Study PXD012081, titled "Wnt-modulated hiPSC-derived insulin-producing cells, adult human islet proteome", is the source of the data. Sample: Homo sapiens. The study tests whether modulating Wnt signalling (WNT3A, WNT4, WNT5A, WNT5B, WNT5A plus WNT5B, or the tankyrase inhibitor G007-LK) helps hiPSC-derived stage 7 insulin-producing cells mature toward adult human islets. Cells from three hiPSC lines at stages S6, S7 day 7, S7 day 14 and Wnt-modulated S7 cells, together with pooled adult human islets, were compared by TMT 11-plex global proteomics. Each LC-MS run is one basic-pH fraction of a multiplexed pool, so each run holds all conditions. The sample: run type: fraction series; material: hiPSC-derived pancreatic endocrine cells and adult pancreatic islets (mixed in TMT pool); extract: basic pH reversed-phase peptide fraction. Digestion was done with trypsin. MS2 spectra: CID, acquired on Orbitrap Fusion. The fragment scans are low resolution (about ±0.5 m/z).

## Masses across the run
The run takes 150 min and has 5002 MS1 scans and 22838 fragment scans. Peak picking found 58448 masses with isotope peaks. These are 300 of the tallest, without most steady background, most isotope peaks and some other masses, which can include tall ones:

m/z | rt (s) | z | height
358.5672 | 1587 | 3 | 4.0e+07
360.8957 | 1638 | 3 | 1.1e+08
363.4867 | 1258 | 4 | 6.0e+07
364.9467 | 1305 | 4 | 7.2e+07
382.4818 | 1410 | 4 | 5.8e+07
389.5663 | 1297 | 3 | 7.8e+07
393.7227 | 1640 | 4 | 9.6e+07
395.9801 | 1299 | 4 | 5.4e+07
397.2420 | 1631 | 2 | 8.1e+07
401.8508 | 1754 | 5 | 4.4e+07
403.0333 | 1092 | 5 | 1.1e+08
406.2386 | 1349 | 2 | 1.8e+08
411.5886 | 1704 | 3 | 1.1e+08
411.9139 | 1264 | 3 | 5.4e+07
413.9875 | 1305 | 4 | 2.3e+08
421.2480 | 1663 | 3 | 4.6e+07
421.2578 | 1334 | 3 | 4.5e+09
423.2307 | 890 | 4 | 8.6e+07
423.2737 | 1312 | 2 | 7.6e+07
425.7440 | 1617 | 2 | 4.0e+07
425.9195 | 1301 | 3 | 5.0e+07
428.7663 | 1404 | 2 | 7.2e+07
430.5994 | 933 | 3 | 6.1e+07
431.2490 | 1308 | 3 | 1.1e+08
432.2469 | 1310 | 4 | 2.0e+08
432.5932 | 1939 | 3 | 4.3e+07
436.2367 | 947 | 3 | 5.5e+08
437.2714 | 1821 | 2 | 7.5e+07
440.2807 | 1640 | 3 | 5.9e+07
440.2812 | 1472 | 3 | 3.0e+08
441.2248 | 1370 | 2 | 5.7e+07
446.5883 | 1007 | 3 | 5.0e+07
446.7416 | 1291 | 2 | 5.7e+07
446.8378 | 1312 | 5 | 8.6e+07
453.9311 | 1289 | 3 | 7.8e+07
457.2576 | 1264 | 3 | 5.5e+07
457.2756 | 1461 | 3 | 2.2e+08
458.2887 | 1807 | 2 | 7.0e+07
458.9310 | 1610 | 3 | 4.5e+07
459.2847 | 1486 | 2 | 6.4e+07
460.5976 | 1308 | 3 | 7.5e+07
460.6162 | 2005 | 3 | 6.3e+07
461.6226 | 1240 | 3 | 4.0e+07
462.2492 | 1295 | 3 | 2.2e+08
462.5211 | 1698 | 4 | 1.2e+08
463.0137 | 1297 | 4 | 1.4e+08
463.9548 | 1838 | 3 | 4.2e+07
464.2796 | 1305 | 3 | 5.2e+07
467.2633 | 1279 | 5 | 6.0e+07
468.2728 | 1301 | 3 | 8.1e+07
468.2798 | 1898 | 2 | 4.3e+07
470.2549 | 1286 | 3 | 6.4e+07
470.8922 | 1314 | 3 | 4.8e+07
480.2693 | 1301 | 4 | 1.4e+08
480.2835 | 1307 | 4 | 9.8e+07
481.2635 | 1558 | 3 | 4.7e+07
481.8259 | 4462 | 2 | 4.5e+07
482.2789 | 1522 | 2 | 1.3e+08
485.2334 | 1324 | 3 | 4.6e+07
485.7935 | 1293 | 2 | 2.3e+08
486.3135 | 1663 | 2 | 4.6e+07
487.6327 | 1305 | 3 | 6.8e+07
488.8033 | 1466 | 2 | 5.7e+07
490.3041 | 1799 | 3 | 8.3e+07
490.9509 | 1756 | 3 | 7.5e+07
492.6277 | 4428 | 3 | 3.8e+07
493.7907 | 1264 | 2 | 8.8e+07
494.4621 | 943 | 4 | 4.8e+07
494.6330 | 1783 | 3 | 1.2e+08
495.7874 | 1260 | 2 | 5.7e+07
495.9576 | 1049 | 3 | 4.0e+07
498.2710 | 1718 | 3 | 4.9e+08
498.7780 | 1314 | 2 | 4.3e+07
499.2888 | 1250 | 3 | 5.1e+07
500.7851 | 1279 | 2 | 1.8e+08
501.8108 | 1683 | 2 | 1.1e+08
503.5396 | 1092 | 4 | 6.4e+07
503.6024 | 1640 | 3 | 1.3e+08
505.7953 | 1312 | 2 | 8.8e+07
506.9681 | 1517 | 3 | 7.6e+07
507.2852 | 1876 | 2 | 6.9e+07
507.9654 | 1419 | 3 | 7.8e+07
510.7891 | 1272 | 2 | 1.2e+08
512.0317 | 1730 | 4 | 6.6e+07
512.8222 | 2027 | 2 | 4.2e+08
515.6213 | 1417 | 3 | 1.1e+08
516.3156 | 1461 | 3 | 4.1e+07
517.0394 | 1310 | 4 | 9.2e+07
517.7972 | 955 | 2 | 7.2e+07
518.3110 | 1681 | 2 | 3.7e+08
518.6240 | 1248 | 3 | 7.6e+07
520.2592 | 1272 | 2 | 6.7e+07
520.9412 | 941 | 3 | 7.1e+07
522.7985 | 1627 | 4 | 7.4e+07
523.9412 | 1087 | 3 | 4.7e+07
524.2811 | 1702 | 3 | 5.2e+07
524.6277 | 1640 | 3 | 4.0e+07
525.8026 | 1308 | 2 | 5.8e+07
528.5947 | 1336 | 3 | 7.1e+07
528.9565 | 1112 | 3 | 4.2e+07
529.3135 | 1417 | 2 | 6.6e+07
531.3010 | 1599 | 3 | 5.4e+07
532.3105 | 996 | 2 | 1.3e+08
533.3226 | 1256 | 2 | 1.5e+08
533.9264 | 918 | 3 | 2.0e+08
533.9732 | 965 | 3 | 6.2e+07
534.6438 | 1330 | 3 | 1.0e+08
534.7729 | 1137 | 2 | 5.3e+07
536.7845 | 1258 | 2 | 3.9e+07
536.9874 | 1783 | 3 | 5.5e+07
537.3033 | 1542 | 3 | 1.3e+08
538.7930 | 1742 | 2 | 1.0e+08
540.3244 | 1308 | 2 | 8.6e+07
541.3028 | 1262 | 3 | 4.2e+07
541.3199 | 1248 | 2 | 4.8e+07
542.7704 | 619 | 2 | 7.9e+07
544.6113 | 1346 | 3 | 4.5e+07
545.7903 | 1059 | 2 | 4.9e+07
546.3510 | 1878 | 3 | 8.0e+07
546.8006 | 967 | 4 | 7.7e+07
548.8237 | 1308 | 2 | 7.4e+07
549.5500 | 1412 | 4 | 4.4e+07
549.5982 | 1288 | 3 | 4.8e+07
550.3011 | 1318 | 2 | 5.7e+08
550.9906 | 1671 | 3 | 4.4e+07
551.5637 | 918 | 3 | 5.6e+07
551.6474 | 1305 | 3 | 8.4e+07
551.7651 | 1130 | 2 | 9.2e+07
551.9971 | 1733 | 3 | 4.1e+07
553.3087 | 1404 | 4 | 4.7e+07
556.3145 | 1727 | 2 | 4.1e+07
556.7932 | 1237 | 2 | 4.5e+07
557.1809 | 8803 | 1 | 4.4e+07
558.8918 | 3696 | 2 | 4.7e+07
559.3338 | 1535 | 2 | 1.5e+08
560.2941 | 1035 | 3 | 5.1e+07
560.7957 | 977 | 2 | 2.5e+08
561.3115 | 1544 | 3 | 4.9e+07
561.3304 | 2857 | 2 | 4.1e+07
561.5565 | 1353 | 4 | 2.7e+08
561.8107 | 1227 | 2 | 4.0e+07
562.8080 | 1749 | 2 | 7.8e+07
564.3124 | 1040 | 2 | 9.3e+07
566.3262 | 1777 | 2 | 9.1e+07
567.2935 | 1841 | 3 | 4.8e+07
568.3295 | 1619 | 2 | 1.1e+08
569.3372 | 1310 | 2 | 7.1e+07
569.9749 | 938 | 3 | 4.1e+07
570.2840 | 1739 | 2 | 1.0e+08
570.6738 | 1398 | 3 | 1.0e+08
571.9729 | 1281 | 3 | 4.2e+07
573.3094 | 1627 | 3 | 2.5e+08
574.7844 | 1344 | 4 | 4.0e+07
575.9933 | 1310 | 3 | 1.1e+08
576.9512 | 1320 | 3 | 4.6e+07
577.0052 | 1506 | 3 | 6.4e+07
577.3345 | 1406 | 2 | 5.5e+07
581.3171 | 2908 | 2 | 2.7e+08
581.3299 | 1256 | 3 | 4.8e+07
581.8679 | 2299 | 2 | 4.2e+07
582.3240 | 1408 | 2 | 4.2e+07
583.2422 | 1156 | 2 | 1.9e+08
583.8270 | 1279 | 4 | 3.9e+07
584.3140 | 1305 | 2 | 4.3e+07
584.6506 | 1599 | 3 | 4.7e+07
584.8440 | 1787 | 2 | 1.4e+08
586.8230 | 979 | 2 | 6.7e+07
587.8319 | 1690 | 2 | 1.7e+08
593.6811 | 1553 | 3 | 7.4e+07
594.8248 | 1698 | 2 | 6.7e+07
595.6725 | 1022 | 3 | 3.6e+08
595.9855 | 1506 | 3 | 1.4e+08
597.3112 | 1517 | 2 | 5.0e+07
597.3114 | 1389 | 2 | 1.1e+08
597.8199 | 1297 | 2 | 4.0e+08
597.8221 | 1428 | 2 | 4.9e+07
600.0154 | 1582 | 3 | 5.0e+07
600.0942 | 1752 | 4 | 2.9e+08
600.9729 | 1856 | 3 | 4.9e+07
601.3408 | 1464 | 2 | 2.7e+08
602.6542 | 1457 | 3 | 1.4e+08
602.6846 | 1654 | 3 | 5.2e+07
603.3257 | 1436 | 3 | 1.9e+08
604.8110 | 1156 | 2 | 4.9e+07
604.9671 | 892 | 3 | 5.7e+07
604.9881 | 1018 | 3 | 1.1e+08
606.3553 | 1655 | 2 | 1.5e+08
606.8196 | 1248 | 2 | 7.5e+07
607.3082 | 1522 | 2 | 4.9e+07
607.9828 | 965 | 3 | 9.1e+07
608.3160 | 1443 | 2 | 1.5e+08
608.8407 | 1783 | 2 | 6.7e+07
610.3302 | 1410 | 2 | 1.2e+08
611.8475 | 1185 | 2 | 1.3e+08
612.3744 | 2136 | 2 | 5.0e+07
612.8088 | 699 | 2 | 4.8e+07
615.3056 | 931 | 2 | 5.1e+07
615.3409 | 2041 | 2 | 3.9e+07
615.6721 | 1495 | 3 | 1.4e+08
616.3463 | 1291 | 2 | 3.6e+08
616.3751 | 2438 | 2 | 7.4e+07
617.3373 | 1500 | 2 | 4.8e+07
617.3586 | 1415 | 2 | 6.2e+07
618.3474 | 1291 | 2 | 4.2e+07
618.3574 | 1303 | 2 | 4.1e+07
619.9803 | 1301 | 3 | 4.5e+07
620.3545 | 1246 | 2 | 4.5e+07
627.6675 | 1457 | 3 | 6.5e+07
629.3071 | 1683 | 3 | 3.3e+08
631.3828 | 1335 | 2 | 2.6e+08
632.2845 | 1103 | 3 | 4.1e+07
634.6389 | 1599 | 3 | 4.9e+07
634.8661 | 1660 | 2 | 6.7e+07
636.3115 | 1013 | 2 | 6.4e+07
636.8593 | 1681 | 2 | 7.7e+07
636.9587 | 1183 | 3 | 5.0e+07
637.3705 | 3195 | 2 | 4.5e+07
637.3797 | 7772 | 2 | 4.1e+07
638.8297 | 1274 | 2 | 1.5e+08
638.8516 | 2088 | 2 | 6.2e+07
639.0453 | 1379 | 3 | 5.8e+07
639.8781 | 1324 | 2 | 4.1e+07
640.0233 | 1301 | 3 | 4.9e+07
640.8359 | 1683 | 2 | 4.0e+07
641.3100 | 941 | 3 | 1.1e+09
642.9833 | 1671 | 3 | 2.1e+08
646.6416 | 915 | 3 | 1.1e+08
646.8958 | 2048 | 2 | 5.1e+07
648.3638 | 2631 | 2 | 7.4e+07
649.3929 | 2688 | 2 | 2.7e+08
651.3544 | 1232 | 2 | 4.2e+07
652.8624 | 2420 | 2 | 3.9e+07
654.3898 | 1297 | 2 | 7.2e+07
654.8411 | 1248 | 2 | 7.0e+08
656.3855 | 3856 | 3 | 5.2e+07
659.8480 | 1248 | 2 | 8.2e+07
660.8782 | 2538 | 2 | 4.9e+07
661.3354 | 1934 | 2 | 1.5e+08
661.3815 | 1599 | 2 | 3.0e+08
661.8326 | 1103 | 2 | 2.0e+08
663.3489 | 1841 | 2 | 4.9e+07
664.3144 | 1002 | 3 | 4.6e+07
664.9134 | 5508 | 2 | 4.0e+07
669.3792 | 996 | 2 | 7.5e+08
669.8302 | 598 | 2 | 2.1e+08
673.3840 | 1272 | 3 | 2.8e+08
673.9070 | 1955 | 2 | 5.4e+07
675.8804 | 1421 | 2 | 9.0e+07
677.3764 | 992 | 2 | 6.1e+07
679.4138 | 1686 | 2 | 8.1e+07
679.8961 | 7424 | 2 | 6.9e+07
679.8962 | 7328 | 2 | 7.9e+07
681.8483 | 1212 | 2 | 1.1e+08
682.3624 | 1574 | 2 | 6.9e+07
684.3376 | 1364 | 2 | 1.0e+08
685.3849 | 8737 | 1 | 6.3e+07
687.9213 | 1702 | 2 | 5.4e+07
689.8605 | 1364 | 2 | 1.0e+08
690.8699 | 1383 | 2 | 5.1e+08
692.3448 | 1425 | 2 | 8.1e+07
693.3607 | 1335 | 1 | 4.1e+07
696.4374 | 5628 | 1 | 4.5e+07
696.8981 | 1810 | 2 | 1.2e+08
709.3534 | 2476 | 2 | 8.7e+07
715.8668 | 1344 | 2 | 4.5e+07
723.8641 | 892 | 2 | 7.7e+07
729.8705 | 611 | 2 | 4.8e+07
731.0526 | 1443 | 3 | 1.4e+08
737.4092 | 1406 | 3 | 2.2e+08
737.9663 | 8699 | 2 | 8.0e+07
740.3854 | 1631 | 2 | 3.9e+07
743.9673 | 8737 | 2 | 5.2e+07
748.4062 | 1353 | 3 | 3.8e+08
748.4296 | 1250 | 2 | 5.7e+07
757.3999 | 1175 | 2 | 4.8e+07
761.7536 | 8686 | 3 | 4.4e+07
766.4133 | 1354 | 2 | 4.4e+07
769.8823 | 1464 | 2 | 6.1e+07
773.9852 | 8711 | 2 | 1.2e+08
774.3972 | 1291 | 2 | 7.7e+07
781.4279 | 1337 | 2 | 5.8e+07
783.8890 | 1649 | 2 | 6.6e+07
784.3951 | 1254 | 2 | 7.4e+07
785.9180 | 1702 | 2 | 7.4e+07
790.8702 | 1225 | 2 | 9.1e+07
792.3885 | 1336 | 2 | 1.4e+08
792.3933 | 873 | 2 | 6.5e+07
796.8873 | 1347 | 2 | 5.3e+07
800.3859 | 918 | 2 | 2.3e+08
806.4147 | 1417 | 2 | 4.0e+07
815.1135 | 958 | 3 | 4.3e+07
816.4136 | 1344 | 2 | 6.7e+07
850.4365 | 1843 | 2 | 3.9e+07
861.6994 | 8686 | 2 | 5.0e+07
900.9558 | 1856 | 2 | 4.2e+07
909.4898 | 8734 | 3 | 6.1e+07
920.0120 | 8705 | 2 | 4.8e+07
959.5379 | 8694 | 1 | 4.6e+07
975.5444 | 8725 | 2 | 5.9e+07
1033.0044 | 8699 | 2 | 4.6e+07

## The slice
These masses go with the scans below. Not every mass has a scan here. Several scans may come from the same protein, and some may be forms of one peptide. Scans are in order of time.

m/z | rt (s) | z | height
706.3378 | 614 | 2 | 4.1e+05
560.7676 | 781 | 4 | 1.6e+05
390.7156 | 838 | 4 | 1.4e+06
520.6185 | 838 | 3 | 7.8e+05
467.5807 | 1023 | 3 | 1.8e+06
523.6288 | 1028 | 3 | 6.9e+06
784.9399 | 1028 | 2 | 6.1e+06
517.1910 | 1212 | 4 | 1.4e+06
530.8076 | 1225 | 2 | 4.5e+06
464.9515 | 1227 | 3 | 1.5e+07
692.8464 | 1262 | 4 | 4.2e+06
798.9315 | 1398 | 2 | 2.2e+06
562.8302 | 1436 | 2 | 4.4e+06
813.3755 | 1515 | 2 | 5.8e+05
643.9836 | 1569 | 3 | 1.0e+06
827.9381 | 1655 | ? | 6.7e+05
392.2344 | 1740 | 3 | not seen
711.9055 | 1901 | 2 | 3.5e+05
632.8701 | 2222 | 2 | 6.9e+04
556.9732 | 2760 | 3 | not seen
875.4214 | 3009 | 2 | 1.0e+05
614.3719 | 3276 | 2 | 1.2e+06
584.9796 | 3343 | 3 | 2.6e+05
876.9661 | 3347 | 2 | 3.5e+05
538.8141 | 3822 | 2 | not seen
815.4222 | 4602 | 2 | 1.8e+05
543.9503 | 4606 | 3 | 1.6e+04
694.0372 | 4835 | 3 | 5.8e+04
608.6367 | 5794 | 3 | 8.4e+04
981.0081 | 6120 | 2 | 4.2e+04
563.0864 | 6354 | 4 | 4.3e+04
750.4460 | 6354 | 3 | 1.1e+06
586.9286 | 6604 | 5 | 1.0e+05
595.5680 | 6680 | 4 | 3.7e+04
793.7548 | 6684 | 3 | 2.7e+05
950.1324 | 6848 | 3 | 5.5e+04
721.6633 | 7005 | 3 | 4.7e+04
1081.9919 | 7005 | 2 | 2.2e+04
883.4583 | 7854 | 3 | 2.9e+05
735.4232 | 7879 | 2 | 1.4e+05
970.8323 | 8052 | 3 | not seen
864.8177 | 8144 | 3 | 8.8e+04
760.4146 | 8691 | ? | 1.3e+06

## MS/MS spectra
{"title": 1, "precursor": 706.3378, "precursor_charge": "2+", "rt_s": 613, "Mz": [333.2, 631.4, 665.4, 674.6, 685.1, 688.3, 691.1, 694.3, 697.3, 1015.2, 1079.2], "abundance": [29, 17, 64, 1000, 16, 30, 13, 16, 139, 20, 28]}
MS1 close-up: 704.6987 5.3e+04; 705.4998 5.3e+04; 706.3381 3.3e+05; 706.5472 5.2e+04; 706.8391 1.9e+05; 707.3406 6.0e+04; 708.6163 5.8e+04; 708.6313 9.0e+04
Fragment ions: prec-H2O++ 697.3; y3 333.2
Likeliest peptide: (+229.16)-GM(+15.99)ENSISDASR (60%)

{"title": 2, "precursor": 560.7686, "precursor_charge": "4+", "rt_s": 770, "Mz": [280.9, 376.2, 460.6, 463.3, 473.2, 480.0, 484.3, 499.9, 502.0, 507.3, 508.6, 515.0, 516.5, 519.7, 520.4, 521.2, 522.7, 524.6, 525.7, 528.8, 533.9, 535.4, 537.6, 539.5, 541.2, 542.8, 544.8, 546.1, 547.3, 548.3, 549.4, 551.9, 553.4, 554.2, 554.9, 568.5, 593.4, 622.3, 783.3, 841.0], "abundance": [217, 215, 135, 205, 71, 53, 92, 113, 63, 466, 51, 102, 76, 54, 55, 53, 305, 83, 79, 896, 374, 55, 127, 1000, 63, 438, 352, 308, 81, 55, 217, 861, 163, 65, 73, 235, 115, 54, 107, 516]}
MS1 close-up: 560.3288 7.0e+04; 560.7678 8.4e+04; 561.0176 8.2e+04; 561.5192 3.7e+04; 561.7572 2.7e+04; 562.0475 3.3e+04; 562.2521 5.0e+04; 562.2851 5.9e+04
Fragment ions: b13++ 841.0; b12+++ 522.7; b8++ 568.5; y3++ 280.9; y1 376.2; y2 463.3; y8++ 553.4; b10+++ 460.6; b14+++ 593.4; b7++ 499.9; b12++ 783.3; b11+++ 484.3
Likeliest peptide: (+229.16)-SPASC(+57.02)HEHPM(+15.99)ADDPSK(+229.16) (99%)

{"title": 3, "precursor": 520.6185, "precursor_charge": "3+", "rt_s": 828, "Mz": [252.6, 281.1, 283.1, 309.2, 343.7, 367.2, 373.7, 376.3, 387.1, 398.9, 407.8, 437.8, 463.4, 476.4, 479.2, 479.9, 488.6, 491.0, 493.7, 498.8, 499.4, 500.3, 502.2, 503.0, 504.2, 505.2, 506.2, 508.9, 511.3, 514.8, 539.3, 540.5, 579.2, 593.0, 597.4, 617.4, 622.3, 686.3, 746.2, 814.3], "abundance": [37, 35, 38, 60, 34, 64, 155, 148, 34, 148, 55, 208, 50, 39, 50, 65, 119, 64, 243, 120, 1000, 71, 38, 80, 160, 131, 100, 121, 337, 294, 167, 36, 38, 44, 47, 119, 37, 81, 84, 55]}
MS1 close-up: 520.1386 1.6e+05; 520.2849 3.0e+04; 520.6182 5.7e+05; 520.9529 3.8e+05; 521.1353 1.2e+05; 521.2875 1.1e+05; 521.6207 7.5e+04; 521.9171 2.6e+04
Fragment ions: b6++ 511.3; prec-H2O+++ 514.8; b5++ 437.8; y2 539.3; b2 504.2; b4++ 373.7; y1 376.3; b3 617.4; b4 746.2; y3 686.3; b1 367.2; b3++ 309.2; y4 814.3; y4++ 407.8; y7++ 597.4; b7++ 593.0; b6-H2O++ 502.2; b2++ 252.6; y3++ 343.7
Likeliest peptide: (+229.16)-HHLEQM(+15.99)YK(+229.16) (99%)

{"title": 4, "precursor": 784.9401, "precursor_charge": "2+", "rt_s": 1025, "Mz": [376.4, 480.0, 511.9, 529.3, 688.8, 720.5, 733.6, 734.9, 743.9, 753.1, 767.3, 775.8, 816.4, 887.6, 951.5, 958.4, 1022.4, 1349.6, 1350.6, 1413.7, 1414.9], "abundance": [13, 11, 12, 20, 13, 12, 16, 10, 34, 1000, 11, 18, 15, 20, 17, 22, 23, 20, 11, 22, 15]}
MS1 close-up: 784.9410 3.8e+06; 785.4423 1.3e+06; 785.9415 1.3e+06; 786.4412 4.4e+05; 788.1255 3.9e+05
Fragment ions: y5 1022.4; b6-H2O 529.3; y4 951.5; y2 733.6
Likeliest peptide: (+42.01)-SGSSSVAAM(+15.99)K(+229.16)K(+229.16) (90%)

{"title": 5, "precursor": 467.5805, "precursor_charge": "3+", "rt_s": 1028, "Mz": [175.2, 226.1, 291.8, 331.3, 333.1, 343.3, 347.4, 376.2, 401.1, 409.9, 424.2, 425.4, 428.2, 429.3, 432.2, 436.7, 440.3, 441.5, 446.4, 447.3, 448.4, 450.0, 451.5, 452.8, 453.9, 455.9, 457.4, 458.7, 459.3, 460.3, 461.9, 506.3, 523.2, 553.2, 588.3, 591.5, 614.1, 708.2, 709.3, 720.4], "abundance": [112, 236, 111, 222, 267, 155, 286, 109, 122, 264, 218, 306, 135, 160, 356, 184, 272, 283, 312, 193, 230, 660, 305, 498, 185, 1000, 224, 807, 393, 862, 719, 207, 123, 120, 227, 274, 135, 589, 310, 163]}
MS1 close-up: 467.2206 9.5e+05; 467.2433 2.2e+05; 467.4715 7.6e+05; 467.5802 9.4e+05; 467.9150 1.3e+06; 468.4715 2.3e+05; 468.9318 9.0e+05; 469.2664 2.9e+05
Fragment ions: none
Likeliest peptide: none found

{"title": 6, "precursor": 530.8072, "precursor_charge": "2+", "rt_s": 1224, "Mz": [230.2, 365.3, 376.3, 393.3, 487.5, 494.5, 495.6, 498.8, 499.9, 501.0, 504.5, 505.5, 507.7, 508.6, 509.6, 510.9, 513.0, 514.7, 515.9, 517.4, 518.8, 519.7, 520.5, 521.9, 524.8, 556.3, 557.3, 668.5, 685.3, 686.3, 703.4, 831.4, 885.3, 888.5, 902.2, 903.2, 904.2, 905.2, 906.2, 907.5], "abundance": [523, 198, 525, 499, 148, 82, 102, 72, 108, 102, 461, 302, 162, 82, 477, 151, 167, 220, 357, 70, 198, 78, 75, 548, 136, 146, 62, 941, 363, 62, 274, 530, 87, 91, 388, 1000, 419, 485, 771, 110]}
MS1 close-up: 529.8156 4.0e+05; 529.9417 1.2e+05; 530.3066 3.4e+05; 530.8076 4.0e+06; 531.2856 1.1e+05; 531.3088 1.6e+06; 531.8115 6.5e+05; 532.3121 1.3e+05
Fragment ions: none
Likeliest peptide: no reliable match

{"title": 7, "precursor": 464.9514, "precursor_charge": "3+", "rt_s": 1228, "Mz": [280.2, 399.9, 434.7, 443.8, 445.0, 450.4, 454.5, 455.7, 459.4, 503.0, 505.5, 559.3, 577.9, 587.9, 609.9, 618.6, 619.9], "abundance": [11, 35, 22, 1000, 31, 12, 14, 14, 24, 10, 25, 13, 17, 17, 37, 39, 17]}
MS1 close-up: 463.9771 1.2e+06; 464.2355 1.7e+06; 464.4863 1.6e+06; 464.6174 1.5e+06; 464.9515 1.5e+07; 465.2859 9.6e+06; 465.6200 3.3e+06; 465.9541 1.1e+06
Fragment ions: b7++ 609.9
Likeliest peptide: (+229.16)-K(+229.16)M(+15.99)GVNLTR (90%)

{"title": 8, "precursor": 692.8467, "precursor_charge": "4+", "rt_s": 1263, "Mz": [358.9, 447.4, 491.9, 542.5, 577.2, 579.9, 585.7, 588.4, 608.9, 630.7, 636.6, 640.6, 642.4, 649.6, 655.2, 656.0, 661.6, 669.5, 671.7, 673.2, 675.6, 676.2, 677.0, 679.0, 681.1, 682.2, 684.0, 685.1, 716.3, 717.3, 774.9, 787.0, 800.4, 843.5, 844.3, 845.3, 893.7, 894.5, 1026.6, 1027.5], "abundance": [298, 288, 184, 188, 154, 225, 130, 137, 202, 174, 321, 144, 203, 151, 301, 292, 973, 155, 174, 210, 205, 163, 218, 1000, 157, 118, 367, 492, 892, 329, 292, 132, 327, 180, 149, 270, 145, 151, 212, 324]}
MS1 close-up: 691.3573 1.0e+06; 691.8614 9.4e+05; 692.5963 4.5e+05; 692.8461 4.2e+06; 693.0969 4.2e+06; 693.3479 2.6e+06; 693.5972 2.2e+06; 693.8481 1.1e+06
Fragment ions: b17+++ 661.6; y5 716.3; b18+++ 685.1; y5 isotope 717.3; y5++ 358.9; b21+++ 774.9; y2 447.4; b6 845.3; b14+++ 579.9; y17+++ or b16+++ 642.4; b15+++ 608.9; b8++ 542.5; b7++ 491.9; y15++ 843.5; b11-H2O++ 669.5; b9++ or y10++ 585.7
Likeliest peptide: (+229.16)-SQEEAAHTSGQPFHSTGAPGDAK(+229.16) (99%)

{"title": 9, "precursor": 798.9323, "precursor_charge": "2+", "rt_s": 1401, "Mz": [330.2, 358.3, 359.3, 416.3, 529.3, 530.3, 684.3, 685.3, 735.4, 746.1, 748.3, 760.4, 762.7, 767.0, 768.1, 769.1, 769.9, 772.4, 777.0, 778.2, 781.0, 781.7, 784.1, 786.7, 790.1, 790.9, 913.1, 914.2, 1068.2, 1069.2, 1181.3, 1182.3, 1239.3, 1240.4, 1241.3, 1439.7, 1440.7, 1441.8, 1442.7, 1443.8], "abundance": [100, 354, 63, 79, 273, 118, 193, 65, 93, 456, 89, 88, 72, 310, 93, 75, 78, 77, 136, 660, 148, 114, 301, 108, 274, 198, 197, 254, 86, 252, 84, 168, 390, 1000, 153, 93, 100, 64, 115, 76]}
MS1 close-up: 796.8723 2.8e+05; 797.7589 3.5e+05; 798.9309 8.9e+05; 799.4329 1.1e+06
Fragment ions: y12 1239.3; b1 358.3; prec-H2O++ 790.1; y5 529.3; y9 913.1; b4 684.3; y5 isotope 530.3; a1 330.2; b9 1181.3; y4 416.3; b4 isotope 685.3; b1 isotope 359.3
Likeliest peptide: (+229.16)-QPTQPASELPSGR (99%)

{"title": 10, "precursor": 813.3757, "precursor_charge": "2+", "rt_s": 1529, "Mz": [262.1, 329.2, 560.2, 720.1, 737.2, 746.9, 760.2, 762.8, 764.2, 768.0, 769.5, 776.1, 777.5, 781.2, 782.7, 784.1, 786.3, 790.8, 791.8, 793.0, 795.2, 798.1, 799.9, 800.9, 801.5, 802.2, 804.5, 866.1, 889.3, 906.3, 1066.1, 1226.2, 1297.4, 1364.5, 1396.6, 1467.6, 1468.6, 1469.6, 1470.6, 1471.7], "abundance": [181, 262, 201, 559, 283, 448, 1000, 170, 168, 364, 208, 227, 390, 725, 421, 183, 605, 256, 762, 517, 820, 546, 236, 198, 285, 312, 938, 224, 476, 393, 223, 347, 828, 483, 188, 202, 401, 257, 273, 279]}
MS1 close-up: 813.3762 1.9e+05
Fragment ions: b5 760.2; prec-H2O++ 804.5; y10 1297.4; b9 1364.5; b6 889.3; y9 1226.2; y5 737.2; b1 329.2; y6 866.1; y8 1066.1; b3 560.2; y2 262.1
Likeliest peptide: (+229.16)-VAC(+57.02)AEEW(+31.99)QESR (85%)

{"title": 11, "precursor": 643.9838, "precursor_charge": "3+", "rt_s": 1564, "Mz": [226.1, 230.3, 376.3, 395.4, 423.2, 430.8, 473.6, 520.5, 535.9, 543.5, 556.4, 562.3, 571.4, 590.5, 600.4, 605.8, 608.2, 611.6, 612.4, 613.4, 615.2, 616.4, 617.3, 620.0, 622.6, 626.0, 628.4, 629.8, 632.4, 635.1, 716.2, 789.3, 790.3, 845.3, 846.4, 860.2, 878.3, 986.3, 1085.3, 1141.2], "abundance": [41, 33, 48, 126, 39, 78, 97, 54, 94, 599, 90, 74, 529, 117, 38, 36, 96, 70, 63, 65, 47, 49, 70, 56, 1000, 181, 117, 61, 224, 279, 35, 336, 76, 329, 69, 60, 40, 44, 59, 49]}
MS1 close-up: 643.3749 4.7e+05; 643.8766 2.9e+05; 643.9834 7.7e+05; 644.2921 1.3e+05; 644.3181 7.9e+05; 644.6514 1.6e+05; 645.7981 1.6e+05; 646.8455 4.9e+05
Fragment ions: y9++ 543.5; b8++ 571.4; y6 789.3; b5 845.3; y6++ 395.4; y10++ 608.2; b7++ 535.9; b3 556.4; y7++ 430.8; y6 isotope 790.3; b8-H2O++ 562.3; b5 isotope 846.4; y7 860.2; y9 1085.3; b9++ 620.0; b13++ 878.3; b4 716.2
Likeliest peptide: (+229.16)-TPQC(+57.02)EPQAPEM(+15.99)LQR (90%)

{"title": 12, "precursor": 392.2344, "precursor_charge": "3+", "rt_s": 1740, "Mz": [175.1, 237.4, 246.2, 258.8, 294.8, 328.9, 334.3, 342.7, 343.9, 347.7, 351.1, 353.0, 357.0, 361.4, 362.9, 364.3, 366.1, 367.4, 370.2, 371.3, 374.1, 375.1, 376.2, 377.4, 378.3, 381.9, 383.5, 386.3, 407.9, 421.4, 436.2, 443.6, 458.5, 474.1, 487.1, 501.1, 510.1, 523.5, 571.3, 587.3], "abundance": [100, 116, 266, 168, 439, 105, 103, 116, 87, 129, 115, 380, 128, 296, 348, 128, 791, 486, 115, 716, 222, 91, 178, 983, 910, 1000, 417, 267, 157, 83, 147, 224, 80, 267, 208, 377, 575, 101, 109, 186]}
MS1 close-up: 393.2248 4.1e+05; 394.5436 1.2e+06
Fragment ions: b6++ 501.1; y3 474.1; prec-H2O+++ 386.3; y4 587.3; b5++ 407.9; b3-NH3 571.3; y1 175.1
Likeliest peptide: (+229.16)-SRDILWR (95%)

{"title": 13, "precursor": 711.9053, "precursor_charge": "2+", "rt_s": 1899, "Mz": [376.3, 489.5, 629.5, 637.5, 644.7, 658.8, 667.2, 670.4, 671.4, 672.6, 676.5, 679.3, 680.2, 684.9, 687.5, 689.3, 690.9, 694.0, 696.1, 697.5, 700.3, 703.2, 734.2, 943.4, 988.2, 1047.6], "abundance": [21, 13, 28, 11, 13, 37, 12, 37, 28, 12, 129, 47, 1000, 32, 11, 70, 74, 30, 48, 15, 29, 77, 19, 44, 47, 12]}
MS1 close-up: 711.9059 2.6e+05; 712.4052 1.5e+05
Fragment ions: prec-H2O++ 703.2; y4 689.3; y1 376.3; y2 489.5; b7 1047.6
Likeliest peptide: (+229.16)-M(+15.99)QNDSILK(+229.16) (90%)

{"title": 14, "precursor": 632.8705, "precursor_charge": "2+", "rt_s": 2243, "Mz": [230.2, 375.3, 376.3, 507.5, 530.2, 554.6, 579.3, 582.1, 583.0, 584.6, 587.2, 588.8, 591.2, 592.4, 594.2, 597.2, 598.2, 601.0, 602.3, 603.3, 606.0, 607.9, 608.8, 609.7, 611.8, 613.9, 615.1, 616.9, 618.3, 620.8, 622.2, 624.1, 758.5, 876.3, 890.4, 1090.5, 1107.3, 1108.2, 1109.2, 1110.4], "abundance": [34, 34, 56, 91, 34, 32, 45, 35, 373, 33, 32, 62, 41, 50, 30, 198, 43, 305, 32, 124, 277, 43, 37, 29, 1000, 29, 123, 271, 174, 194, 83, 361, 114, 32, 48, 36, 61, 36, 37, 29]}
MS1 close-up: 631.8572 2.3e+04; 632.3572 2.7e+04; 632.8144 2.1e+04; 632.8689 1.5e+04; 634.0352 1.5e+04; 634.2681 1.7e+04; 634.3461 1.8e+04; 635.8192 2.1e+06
Fragment ions: prec-H2O++ 624.1; b5 758.5; y2 507.5; y3 622.2; y1 376.3; b3 530.2
Likeliest peptide: (+229.16)-TQALDMK(+229.16) (45%)

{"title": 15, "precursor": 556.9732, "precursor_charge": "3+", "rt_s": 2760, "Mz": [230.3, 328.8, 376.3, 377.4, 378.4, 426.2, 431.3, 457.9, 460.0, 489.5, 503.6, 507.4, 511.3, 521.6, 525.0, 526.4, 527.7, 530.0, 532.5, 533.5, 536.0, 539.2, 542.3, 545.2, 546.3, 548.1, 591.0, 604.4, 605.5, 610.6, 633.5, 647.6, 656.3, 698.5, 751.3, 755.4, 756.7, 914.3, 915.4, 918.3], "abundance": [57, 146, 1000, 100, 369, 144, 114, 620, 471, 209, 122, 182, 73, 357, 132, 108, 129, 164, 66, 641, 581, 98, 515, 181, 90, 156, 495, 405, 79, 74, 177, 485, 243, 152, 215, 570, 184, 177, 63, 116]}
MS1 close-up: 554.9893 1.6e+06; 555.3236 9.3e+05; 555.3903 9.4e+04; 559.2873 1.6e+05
Fragment ions: y1 376.3; b7++ 533.5; y5++ 457.9; b5 755.4; b8++ 591.0; b9++ 647.6; b6++ 460.0; y3 604.4; b5++ 378.4; b4 656.3; y4 751.3; y2 489.5; y6++ 507.4; b4++ 328.8; b6 918.3; b2 431.3; y1 isotope 377.4; y3 isotope 605.5; b3-NH3 511.3
Likeliest peptide: (+229.16)-SNPQVYM(+15.99)DIK(+229.16) (99%)

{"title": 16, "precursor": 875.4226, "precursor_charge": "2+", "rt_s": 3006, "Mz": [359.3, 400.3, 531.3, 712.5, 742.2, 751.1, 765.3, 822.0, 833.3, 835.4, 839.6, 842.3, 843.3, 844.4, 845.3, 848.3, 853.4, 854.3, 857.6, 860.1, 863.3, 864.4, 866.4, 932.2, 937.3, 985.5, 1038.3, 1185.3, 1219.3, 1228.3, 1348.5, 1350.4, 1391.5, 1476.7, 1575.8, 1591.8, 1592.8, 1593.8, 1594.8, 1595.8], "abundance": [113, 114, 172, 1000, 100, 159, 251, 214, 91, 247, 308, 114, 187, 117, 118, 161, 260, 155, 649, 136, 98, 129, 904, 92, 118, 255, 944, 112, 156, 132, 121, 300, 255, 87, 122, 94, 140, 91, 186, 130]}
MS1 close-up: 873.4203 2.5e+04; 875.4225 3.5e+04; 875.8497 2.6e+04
Fragment ions: y5 712.5; b8 1038.3; prec-H2O++ 866.4; y12 1391.5; y8 985.5; b5 765.3; y11 1228.3; b12 1575.8; b10 1348.5; b1 359.3; b9 1185.3; b11 1476.7
Likeliest peptide: (+229.16)-EYGGEGTDFYQVR (90%)

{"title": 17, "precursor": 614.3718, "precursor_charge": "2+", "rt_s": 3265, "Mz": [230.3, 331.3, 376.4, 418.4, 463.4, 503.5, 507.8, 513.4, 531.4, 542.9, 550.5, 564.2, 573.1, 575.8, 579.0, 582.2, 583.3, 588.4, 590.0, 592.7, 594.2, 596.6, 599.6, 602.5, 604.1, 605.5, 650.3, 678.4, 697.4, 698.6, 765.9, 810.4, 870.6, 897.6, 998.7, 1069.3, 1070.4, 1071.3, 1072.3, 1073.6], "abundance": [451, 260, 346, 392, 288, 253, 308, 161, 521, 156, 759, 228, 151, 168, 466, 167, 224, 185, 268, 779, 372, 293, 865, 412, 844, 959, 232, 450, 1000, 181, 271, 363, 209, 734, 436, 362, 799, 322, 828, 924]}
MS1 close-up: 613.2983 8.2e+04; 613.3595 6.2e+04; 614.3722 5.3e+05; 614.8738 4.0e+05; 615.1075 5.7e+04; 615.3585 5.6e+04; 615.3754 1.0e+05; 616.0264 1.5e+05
Fragment ions: y4 697.4; prec-H2O++ 605.5; y3 550.5; y6 897.6; b3 531.4; b4 678.4; b2 418.4; y5 810.4; y1 376.4; y2 463.4; b1 331.3; a3 503.5; y4 isotope 698.6; b3-H2O 513.4
Likeliest peptide: (+229.16)-TSLFSSK(+229.16) (99%)

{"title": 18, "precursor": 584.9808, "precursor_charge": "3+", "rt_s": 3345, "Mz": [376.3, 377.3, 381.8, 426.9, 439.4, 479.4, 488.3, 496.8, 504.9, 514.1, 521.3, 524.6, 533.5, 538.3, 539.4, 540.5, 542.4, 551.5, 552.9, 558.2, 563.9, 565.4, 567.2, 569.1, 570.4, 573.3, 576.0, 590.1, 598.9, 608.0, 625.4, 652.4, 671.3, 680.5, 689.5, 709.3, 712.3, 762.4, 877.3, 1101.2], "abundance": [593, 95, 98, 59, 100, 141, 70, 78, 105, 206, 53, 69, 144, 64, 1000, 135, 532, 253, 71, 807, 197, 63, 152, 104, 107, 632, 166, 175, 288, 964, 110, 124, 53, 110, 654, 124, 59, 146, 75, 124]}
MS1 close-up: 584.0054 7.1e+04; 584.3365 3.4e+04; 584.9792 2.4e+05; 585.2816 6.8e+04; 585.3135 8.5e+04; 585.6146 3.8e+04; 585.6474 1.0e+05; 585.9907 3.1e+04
Fragment ions: y2 539.4; b10++ 608.0; y1 376.3; b9-H2O++ 542.4; b10-H2O++ 598.9; b9++ 551.5; b7++ 479.4; y2 isotope 540.5; y4 709.3; y3 652.4; b3 625.4; b6-H2O++ 426.9; b4 712.3
Likeliest peptide: (+229.16)-M(+15.99)FTSTGSSGLYK(+229.16) (99%)

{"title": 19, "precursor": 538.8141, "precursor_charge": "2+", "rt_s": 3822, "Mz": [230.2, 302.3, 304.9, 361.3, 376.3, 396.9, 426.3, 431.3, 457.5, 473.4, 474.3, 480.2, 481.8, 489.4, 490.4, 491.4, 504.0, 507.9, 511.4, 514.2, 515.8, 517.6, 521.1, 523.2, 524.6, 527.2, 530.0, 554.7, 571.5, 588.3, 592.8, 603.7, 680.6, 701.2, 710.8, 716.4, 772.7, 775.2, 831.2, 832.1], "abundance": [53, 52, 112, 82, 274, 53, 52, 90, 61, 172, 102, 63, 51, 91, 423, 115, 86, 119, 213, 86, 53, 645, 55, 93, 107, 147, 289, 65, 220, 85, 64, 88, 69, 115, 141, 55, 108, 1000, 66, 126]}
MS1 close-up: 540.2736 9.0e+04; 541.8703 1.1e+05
Fragment ions: none
Likeliest peptide: no peptide assigned

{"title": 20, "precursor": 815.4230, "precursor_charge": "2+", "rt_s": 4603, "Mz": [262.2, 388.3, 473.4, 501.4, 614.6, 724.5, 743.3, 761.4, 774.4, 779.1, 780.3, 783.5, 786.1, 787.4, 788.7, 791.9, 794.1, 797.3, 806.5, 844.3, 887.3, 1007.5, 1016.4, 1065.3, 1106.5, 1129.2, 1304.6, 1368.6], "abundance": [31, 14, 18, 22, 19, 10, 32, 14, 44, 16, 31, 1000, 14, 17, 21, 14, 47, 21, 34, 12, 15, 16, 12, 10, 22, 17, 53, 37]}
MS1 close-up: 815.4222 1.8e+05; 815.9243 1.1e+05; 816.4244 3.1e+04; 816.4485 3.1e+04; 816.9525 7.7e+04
Fragment ions: b10 1368.6; prec-H2O++ 806.5; b5 743.3; y2 262.2; b8 1106.5; b3 501.4; b7 1007.5; b6 844.3
Likeliest peptide: (+229.16)-SAIIETYVM(+15.99)DSR (90%)

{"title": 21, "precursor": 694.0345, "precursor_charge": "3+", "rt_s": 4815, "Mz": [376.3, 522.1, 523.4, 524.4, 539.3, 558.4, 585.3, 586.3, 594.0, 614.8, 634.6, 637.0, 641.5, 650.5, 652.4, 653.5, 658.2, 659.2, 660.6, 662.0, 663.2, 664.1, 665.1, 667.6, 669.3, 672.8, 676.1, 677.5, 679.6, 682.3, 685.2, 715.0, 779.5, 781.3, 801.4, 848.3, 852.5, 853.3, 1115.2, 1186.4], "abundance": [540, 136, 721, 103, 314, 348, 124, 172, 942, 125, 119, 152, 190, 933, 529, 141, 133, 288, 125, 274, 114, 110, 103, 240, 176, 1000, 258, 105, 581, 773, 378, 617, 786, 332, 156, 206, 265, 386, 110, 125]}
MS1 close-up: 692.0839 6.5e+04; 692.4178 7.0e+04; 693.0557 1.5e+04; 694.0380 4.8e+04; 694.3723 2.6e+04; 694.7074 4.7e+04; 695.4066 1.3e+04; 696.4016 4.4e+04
Fragment ions: b9++ 594.0; b10++ 650.5; b12++ 779.5; y2 523.4; b11++ 715.0; y1 376.3; y3 652.4; b13++ 853.3; b8++ 558.4; y4 781.3; y9++ 676.1; b10-H2O++ 641.5; y3 isotope 653.5; y2 isotope 524.4
Likeliest peptide: (+229.16)-VQSEGQQEALEEFK(+229.16) (99%)

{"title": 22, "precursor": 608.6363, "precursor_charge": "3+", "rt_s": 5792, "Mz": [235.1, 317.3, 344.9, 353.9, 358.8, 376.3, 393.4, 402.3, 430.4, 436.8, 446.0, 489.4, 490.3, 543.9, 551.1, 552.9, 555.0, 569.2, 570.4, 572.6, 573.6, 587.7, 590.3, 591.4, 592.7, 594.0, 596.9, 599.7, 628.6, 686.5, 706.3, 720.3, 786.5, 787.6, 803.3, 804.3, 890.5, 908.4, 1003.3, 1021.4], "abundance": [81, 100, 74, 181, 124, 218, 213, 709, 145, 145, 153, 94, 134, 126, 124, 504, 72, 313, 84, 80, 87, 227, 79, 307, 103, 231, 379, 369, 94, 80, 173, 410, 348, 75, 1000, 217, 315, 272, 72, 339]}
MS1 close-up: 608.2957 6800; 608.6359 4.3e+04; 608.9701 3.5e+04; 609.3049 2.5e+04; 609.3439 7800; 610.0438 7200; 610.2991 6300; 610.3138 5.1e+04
Fragment ions: y6 803.3; y6++ 402.3; y9++ 552.9; b4 720.3; b7 1021.4; y4 569.2; b6 908.4; y6 isotope 804.3; y6-H2O++ 393.4; y5++ 353.9; y5 706.3; b2 490.3; y9-H2O++ 543.9; b8-H2O++ or y4-H2O 551.1; b9++ 628.6; y8 1003.3
Likeliest peptide: (+229.16)-FLN(+0.98)DTSLPHSC(+57.02)FR (95%)

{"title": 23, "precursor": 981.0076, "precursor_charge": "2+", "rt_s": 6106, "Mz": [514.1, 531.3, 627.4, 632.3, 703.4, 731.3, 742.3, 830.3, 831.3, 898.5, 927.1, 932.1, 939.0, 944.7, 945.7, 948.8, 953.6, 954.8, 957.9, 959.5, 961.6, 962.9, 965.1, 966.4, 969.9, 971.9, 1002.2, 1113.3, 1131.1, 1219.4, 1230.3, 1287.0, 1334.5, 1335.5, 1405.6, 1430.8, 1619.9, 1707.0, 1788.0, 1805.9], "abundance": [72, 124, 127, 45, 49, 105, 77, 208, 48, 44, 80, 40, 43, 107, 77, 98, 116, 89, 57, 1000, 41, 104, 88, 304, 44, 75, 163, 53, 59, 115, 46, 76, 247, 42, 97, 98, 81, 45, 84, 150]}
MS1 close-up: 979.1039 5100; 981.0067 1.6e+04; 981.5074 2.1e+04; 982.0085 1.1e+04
Fragment ions: y5 or b2 531.3; b11 or y14 1430.8; y15 1788.0; prec-H2O++ 971.9; b4 703.4; b3 632.3
Likeliest peptide: (+42.01)-MK(+229.16)TAENIRGTGSDGPR (70%)

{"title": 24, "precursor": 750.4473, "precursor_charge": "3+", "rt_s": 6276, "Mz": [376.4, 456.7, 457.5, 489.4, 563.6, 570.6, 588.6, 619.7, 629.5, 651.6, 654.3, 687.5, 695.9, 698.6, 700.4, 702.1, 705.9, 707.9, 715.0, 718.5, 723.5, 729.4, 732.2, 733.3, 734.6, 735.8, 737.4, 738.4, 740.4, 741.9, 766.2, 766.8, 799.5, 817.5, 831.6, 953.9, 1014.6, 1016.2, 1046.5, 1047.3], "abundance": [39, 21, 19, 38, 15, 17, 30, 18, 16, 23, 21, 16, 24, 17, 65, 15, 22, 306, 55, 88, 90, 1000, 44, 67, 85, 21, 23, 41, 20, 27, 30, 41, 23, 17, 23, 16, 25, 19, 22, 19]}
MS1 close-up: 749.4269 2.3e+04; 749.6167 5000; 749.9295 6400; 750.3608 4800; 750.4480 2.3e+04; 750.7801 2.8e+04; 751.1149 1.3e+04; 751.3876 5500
Fragment ions: b4 718.5; y9++ 766.8; y1 376.4; y2 489.4; y3 588.6; b7++ 651.6; b10++ 831.6
Likeliest peptide: (+229.16)-ILM(+15.99)DK(+229.16)PEM(+15.99)NVVLK(+229.16) (90%)

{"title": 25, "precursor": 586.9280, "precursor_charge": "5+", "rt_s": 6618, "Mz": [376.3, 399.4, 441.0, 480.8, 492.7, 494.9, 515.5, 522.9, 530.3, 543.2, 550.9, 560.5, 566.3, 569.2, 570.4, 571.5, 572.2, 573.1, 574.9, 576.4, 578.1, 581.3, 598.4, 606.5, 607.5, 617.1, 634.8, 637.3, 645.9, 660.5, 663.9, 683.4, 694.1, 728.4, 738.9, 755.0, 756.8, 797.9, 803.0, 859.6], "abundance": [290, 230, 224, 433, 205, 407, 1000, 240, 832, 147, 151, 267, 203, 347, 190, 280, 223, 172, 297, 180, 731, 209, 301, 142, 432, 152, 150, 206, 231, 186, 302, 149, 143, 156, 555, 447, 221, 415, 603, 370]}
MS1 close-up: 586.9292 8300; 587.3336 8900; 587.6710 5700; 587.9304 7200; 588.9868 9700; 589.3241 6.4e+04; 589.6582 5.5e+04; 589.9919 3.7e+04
Fragment ions: b5++ 515.5; y14++ 803.0; y13++ 738.9; b17+++ 755.0; b7++ 607.5; y15++ 859.6; b8++ 663.9; y11++ 660.5; b9++ 728.4; y10++ 617.1; b2-NH3 or b15+++ 683.4
Likeliest peptide: (+229.16)-K(+229.16)LQSNPSLEGVSHVIVDEVHER (99%)

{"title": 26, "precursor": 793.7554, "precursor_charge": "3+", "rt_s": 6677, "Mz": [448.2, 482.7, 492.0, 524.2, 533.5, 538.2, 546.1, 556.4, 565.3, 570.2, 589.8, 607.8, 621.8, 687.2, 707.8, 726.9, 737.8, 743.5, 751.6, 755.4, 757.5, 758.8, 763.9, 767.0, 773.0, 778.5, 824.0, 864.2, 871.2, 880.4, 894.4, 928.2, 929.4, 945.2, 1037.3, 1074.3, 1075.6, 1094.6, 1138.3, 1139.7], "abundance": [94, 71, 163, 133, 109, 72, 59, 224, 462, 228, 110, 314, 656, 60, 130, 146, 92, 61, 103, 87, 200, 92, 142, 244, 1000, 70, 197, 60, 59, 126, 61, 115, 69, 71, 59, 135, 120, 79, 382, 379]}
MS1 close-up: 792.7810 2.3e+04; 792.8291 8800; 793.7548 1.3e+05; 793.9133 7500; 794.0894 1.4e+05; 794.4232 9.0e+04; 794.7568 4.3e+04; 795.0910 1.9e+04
Fragment ions: b9++ 621.8; b8++ 565.3; y8 1138.3; y8++ 570.2; b5 757.5; y6 928.2; b12++ 755.4; y6 isotope 929.4; b6 894.4; y11++ 743.5; y5 871.2
Likeliest peptide: (+229.16)-DISLVHSM(+15.99)IPLGSC(+57.02)TM(+15.99)K(+229.16) (90%)

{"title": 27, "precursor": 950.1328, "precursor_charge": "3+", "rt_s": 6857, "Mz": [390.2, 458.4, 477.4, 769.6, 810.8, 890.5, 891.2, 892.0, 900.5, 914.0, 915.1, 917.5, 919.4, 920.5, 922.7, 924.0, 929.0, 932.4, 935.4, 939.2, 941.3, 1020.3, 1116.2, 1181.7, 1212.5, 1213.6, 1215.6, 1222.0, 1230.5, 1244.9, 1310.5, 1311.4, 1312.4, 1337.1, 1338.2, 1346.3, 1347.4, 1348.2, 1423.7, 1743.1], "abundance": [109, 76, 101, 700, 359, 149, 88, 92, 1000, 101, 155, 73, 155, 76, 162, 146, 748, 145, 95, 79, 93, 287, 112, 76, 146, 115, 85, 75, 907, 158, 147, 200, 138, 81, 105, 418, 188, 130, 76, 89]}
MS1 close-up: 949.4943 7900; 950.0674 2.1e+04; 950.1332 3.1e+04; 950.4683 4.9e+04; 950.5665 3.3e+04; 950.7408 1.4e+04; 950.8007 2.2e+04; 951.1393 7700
Fragment ions: y20++ 1230.5; y12++ 769.6; b14++ 1020.3; b9 1311.4; b9 isotope 1312.4; b1 390.2; y14++ 891.2; b18++ 1215.6; y8 939.2; y19++ 1181.7; y20-NH3++ 1222.0
Likeliest peptide: (+229.16)-C(+57.02)PFYAAEQDK(+229.16)GALEGSSC(+57.02)PFR (90%)

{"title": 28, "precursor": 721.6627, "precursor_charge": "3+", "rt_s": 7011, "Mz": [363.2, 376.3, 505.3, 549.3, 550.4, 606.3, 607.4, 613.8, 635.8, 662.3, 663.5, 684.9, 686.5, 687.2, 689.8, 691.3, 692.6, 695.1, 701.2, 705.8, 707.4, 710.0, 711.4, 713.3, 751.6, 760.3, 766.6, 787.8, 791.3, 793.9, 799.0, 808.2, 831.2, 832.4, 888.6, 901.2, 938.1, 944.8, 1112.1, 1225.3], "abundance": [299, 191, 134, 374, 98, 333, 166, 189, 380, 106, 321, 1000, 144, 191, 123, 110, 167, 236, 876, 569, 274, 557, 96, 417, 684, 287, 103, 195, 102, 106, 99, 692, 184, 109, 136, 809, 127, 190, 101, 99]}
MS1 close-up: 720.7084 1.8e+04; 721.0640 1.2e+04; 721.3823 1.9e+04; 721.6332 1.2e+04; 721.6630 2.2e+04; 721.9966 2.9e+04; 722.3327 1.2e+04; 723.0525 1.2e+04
Fragment ions: b13++ 901.2; b12++ 808.2; b11++ 751.6; y11++ 705.8; y4 549.3; y3 363.2; b10++ 687.2; b14++ 944.8; y13++ 831.2; y5 662.3; y6 791.3; b12-H2O++ 799.0; y4 isotope 550.4
Likeliest peptide: (+229.16)-ESGYSDDEIM(+15.99)ELWSTR (90%)

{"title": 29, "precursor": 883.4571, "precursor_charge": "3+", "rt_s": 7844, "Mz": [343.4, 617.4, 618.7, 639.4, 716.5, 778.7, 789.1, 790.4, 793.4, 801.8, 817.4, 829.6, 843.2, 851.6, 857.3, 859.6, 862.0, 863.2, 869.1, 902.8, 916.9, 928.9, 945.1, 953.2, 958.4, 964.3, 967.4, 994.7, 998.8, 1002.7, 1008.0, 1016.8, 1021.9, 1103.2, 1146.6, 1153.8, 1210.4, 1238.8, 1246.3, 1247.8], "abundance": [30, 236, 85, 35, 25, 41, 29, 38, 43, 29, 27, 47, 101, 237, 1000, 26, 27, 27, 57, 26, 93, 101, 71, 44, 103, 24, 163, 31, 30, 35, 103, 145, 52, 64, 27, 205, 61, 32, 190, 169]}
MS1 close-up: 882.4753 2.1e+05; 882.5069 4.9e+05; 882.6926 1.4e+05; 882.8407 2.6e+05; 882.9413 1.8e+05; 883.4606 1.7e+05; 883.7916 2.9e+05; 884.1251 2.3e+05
Fragment ions: none
Likeliest peptide: unknown

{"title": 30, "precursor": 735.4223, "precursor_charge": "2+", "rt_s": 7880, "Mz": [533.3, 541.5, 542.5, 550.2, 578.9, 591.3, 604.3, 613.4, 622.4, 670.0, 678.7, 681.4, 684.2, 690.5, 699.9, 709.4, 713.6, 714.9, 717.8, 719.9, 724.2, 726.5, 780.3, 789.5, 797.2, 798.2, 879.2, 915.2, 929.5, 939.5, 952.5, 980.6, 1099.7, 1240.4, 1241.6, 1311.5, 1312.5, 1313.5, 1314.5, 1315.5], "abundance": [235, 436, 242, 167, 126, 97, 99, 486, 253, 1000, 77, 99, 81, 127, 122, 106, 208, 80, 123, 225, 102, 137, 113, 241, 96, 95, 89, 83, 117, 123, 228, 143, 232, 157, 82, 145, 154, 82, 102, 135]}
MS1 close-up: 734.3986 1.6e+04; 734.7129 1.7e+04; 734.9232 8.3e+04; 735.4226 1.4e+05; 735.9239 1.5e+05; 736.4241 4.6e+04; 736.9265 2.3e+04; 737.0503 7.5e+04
Fragment ions: b5 789.5; b7 1099.7; b6 952.5; y8 980.6; prec-H2O++ 726.5; b4 690.5; y5 681.4; b3 591.3
Likeliest peptide: (+229.16)-PYTVVYFPVR (99%)

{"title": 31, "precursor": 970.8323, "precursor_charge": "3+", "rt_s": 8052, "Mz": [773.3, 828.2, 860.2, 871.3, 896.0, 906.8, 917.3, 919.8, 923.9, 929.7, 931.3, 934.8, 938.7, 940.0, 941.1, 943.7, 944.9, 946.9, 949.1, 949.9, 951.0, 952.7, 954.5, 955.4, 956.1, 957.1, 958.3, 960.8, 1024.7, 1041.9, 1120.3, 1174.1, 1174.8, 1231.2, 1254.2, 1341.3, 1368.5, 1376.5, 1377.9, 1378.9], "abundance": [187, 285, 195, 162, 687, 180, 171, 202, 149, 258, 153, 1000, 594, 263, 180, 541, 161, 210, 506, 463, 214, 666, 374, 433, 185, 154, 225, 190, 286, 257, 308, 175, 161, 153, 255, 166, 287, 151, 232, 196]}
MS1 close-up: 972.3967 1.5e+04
Fragment ions: b15++ 896.0; y9 1120.3; y18++ 1041.9; y22++ 1254.2; b16++ 960.8; y16++ 944.9; b20++ 1174.8; b21++ 1231.2
Likeliest peptide: (+229.16)-SSPQAQPPRPAELSDEEVAELFQR (65%)

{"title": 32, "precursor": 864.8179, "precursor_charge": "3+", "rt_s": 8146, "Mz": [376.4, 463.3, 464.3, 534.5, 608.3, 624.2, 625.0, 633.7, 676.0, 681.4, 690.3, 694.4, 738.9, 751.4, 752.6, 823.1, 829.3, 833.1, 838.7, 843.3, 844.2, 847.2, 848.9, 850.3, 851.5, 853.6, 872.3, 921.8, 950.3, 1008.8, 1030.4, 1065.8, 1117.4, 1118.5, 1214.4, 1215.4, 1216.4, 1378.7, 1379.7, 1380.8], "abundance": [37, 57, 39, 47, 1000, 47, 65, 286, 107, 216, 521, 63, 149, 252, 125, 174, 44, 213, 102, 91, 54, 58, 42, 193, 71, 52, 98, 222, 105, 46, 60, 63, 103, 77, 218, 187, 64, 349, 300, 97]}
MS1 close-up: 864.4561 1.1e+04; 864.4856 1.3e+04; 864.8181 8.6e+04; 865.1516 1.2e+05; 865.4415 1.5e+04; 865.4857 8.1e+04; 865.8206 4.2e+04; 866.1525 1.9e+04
Fragment ions: y10++ 608.3; b10++ 690.3; b10 1378.7; b10 isotope 1379.7; b9++ 633.7; y5 751.4; b15++ 921.8; y10 1214.4; y6 850.3; y10 isotope 1215.4; b11++ 738.9; b16++ 950.3; y9 1117.4; b14++ 872.3; y9 isotope 1118.5; y6 isotope 851.5; b18++ 1065.8; y4 694.4; b17++ 1030.4; y2 463.3
Likeliest peptide: (+229.16)-ARPYLFSNSLPPAVVGC(+57.02)ASK(+229.16) (90%)

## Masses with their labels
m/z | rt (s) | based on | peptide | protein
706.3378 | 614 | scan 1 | (+229.16)-GM(+15.99)ENSISDASR (uncertain) | KIAA1217, if the peptide is right
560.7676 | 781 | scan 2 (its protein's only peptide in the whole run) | (+229.16)-SPASC(+57.02)HEHPM(+15.99)ADDPSK(+229.16) | OSBPL10 (rests on one peptide)
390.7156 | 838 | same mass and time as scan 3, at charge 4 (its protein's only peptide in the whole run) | (+229.16)-HHLEQM(+15.99)YK(+229.16) | TMEM201 (rests on one peptide)
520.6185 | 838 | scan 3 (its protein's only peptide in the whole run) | (+229.16)-HHLEQM(+15.99)YK(+229.16) | TMEM201 (rests on one peptide)
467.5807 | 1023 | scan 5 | unassigned | -
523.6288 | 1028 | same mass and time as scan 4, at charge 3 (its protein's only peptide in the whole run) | (+42.01)-SGSSSVAAM(+15.99)K(+229.16)K(+229.16) | GNG5 (rests on one peptide)
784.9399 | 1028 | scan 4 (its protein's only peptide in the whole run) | (+42.01)-SGSSSVAAM(+15.99)K(+229.16)K(+229.16) | GNG5 (rests on one peptide)
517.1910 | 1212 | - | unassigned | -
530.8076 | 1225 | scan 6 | unassigned | -
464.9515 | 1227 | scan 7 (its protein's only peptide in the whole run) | (+229.16)-K(+229.16)M(+15.99)GVNLTR | PYCR2 (rests on one peptide)
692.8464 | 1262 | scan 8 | (+229.16)-SQEEAAHTSGQPFHSTGAPGDAK(+229.16) | KIAA1217
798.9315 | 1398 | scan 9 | (+229.16)-QPTQPASELPSGR | LZTR1
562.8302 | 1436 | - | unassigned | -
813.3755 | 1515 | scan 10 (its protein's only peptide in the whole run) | (+229.16)-VAC(+57.02)AEEW(+31.99)QESR | TIPRL (rests on one peptide)
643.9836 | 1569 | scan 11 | (+229.16)-TPQC(+57.02)EPQAPEM(+15.99)LQR | NFKB2
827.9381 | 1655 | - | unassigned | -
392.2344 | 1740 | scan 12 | (+229.16)-SRDILWR | NDC1
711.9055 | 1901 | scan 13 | (+229.16)-M(+15.99)QNDSILK(+229.16) | TOR1AIP1
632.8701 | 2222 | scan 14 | (+229.16)-TQALDMK(+229.16) (only a guess) | LZTR1, if the peptide is right
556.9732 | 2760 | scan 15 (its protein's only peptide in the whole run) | (+229.16)-SNPQVYM(+15.99)DIK(+229.16) | PPIE (rests on one peptide)
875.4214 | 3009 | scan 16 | (+229.16)-EYGGEGTDFYQVR | IFT172
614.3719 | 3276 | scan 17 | (+229.16)-TSLFSSK(+229.16) | NDC1
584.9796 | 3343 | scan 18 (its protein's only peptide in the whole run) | (+229.16)-M(+15.99)FTSTGSSGLYK(+229.16) | UBAC2 (rests on one peptide)
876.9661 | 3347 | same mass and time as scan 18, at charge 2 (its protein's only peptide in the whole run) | (+229.16)-M(+15.99)FTSTGSSGLYK(+229.16) | UBAC2 (rests on one peptide)
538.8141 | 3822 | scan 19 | unassigned | -
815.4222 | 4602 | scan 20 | (+229.16)-SAIIETYVM(+15.99)DSR | GRIPAP1
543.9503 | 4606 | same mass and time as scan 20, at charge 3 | (+229.16)-SAIIETYVM(+15.99)DSR | GRIPAP1
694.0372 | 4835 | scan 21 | (+229.16)-VQSEGQQEALEEFK(+229.16) | ABCA3
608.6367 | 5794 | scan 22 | (+229.16)-FLN(+0.98)DTSLPHSC(+57.02)FR | MYO1B
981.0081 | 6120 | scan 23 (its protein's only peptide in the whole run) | (+42.01)-MK(+229.16)TAENIRGTGSDGPR (uncertain) | PSTK, if the peptide is right (rests on one peptide)
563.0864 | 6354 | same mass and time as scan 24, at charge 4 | (+229.16)-ILM(+15.99)DK(+229.16)PEM(+15.99)NVVLK(+229.16) | NPEPPS
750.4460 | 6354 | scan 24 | (+229.16)-ILM(+15.99)DK(+229.16)PEM(+15.99)NVVLK(+229.16) | NPEPPS
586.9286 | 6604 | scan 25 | (+229.16)-K(+229.16)LQSNPSLEGVSHVIVDEVHER | DHX30
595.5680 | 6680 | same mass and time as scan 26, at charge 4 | (+229.16)-DISLVHSM(+15.99)IPLGSC(+57.02)TM(+15.99)K(+229.16) | GLDC
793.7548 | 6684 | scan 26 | (+229.16)-DISLVHSM(+15.99)IPLGSC(+57.02)TM(+15.99)K(+229.16) | GLDC
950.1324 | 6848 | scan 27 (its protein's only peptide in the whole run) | (+229.16)-C(+57.02)PFYAAEQDK(+229.16)GALEGSSC(+57.02)PFR | HMOX2 (rests on one peptide)
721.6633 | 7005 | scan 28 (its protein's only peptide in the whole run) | (+229.16)-ESGYSDDEIM(+15.99)ELWSTR | POGZ (rests on one peptide)
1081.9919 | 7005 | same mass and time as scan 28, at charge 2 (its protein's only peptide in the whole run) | (+229.16)-ESGYSDDEIM(+15.99)ELWSTR | POGZ (rests on one peptide)
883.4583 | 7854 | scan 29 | unassigned | -
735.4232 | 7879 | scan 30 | (+229.16)-PYTVVYFPVR | GSTP1
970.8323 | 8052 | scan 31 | (+229.16)-SSPQAQPPRPAELSDEEVAELFQR (uncertain) | GRIPAP1, if the peptide is right
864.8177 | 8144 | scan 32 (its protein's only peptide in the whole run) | (+229.16)-ARPYLFSNSLPPAVVGC(+57.02)ASK(+229.16) | GCAT (rests on one peptide)
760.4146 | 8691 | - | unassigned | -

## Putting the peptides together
- Scans 12 and 17: 2 peptides of Nucleoporin NDC1 (NDC1, Q9BTX1). These scans cover residues 13-19 and 431-437 of its 674 residues.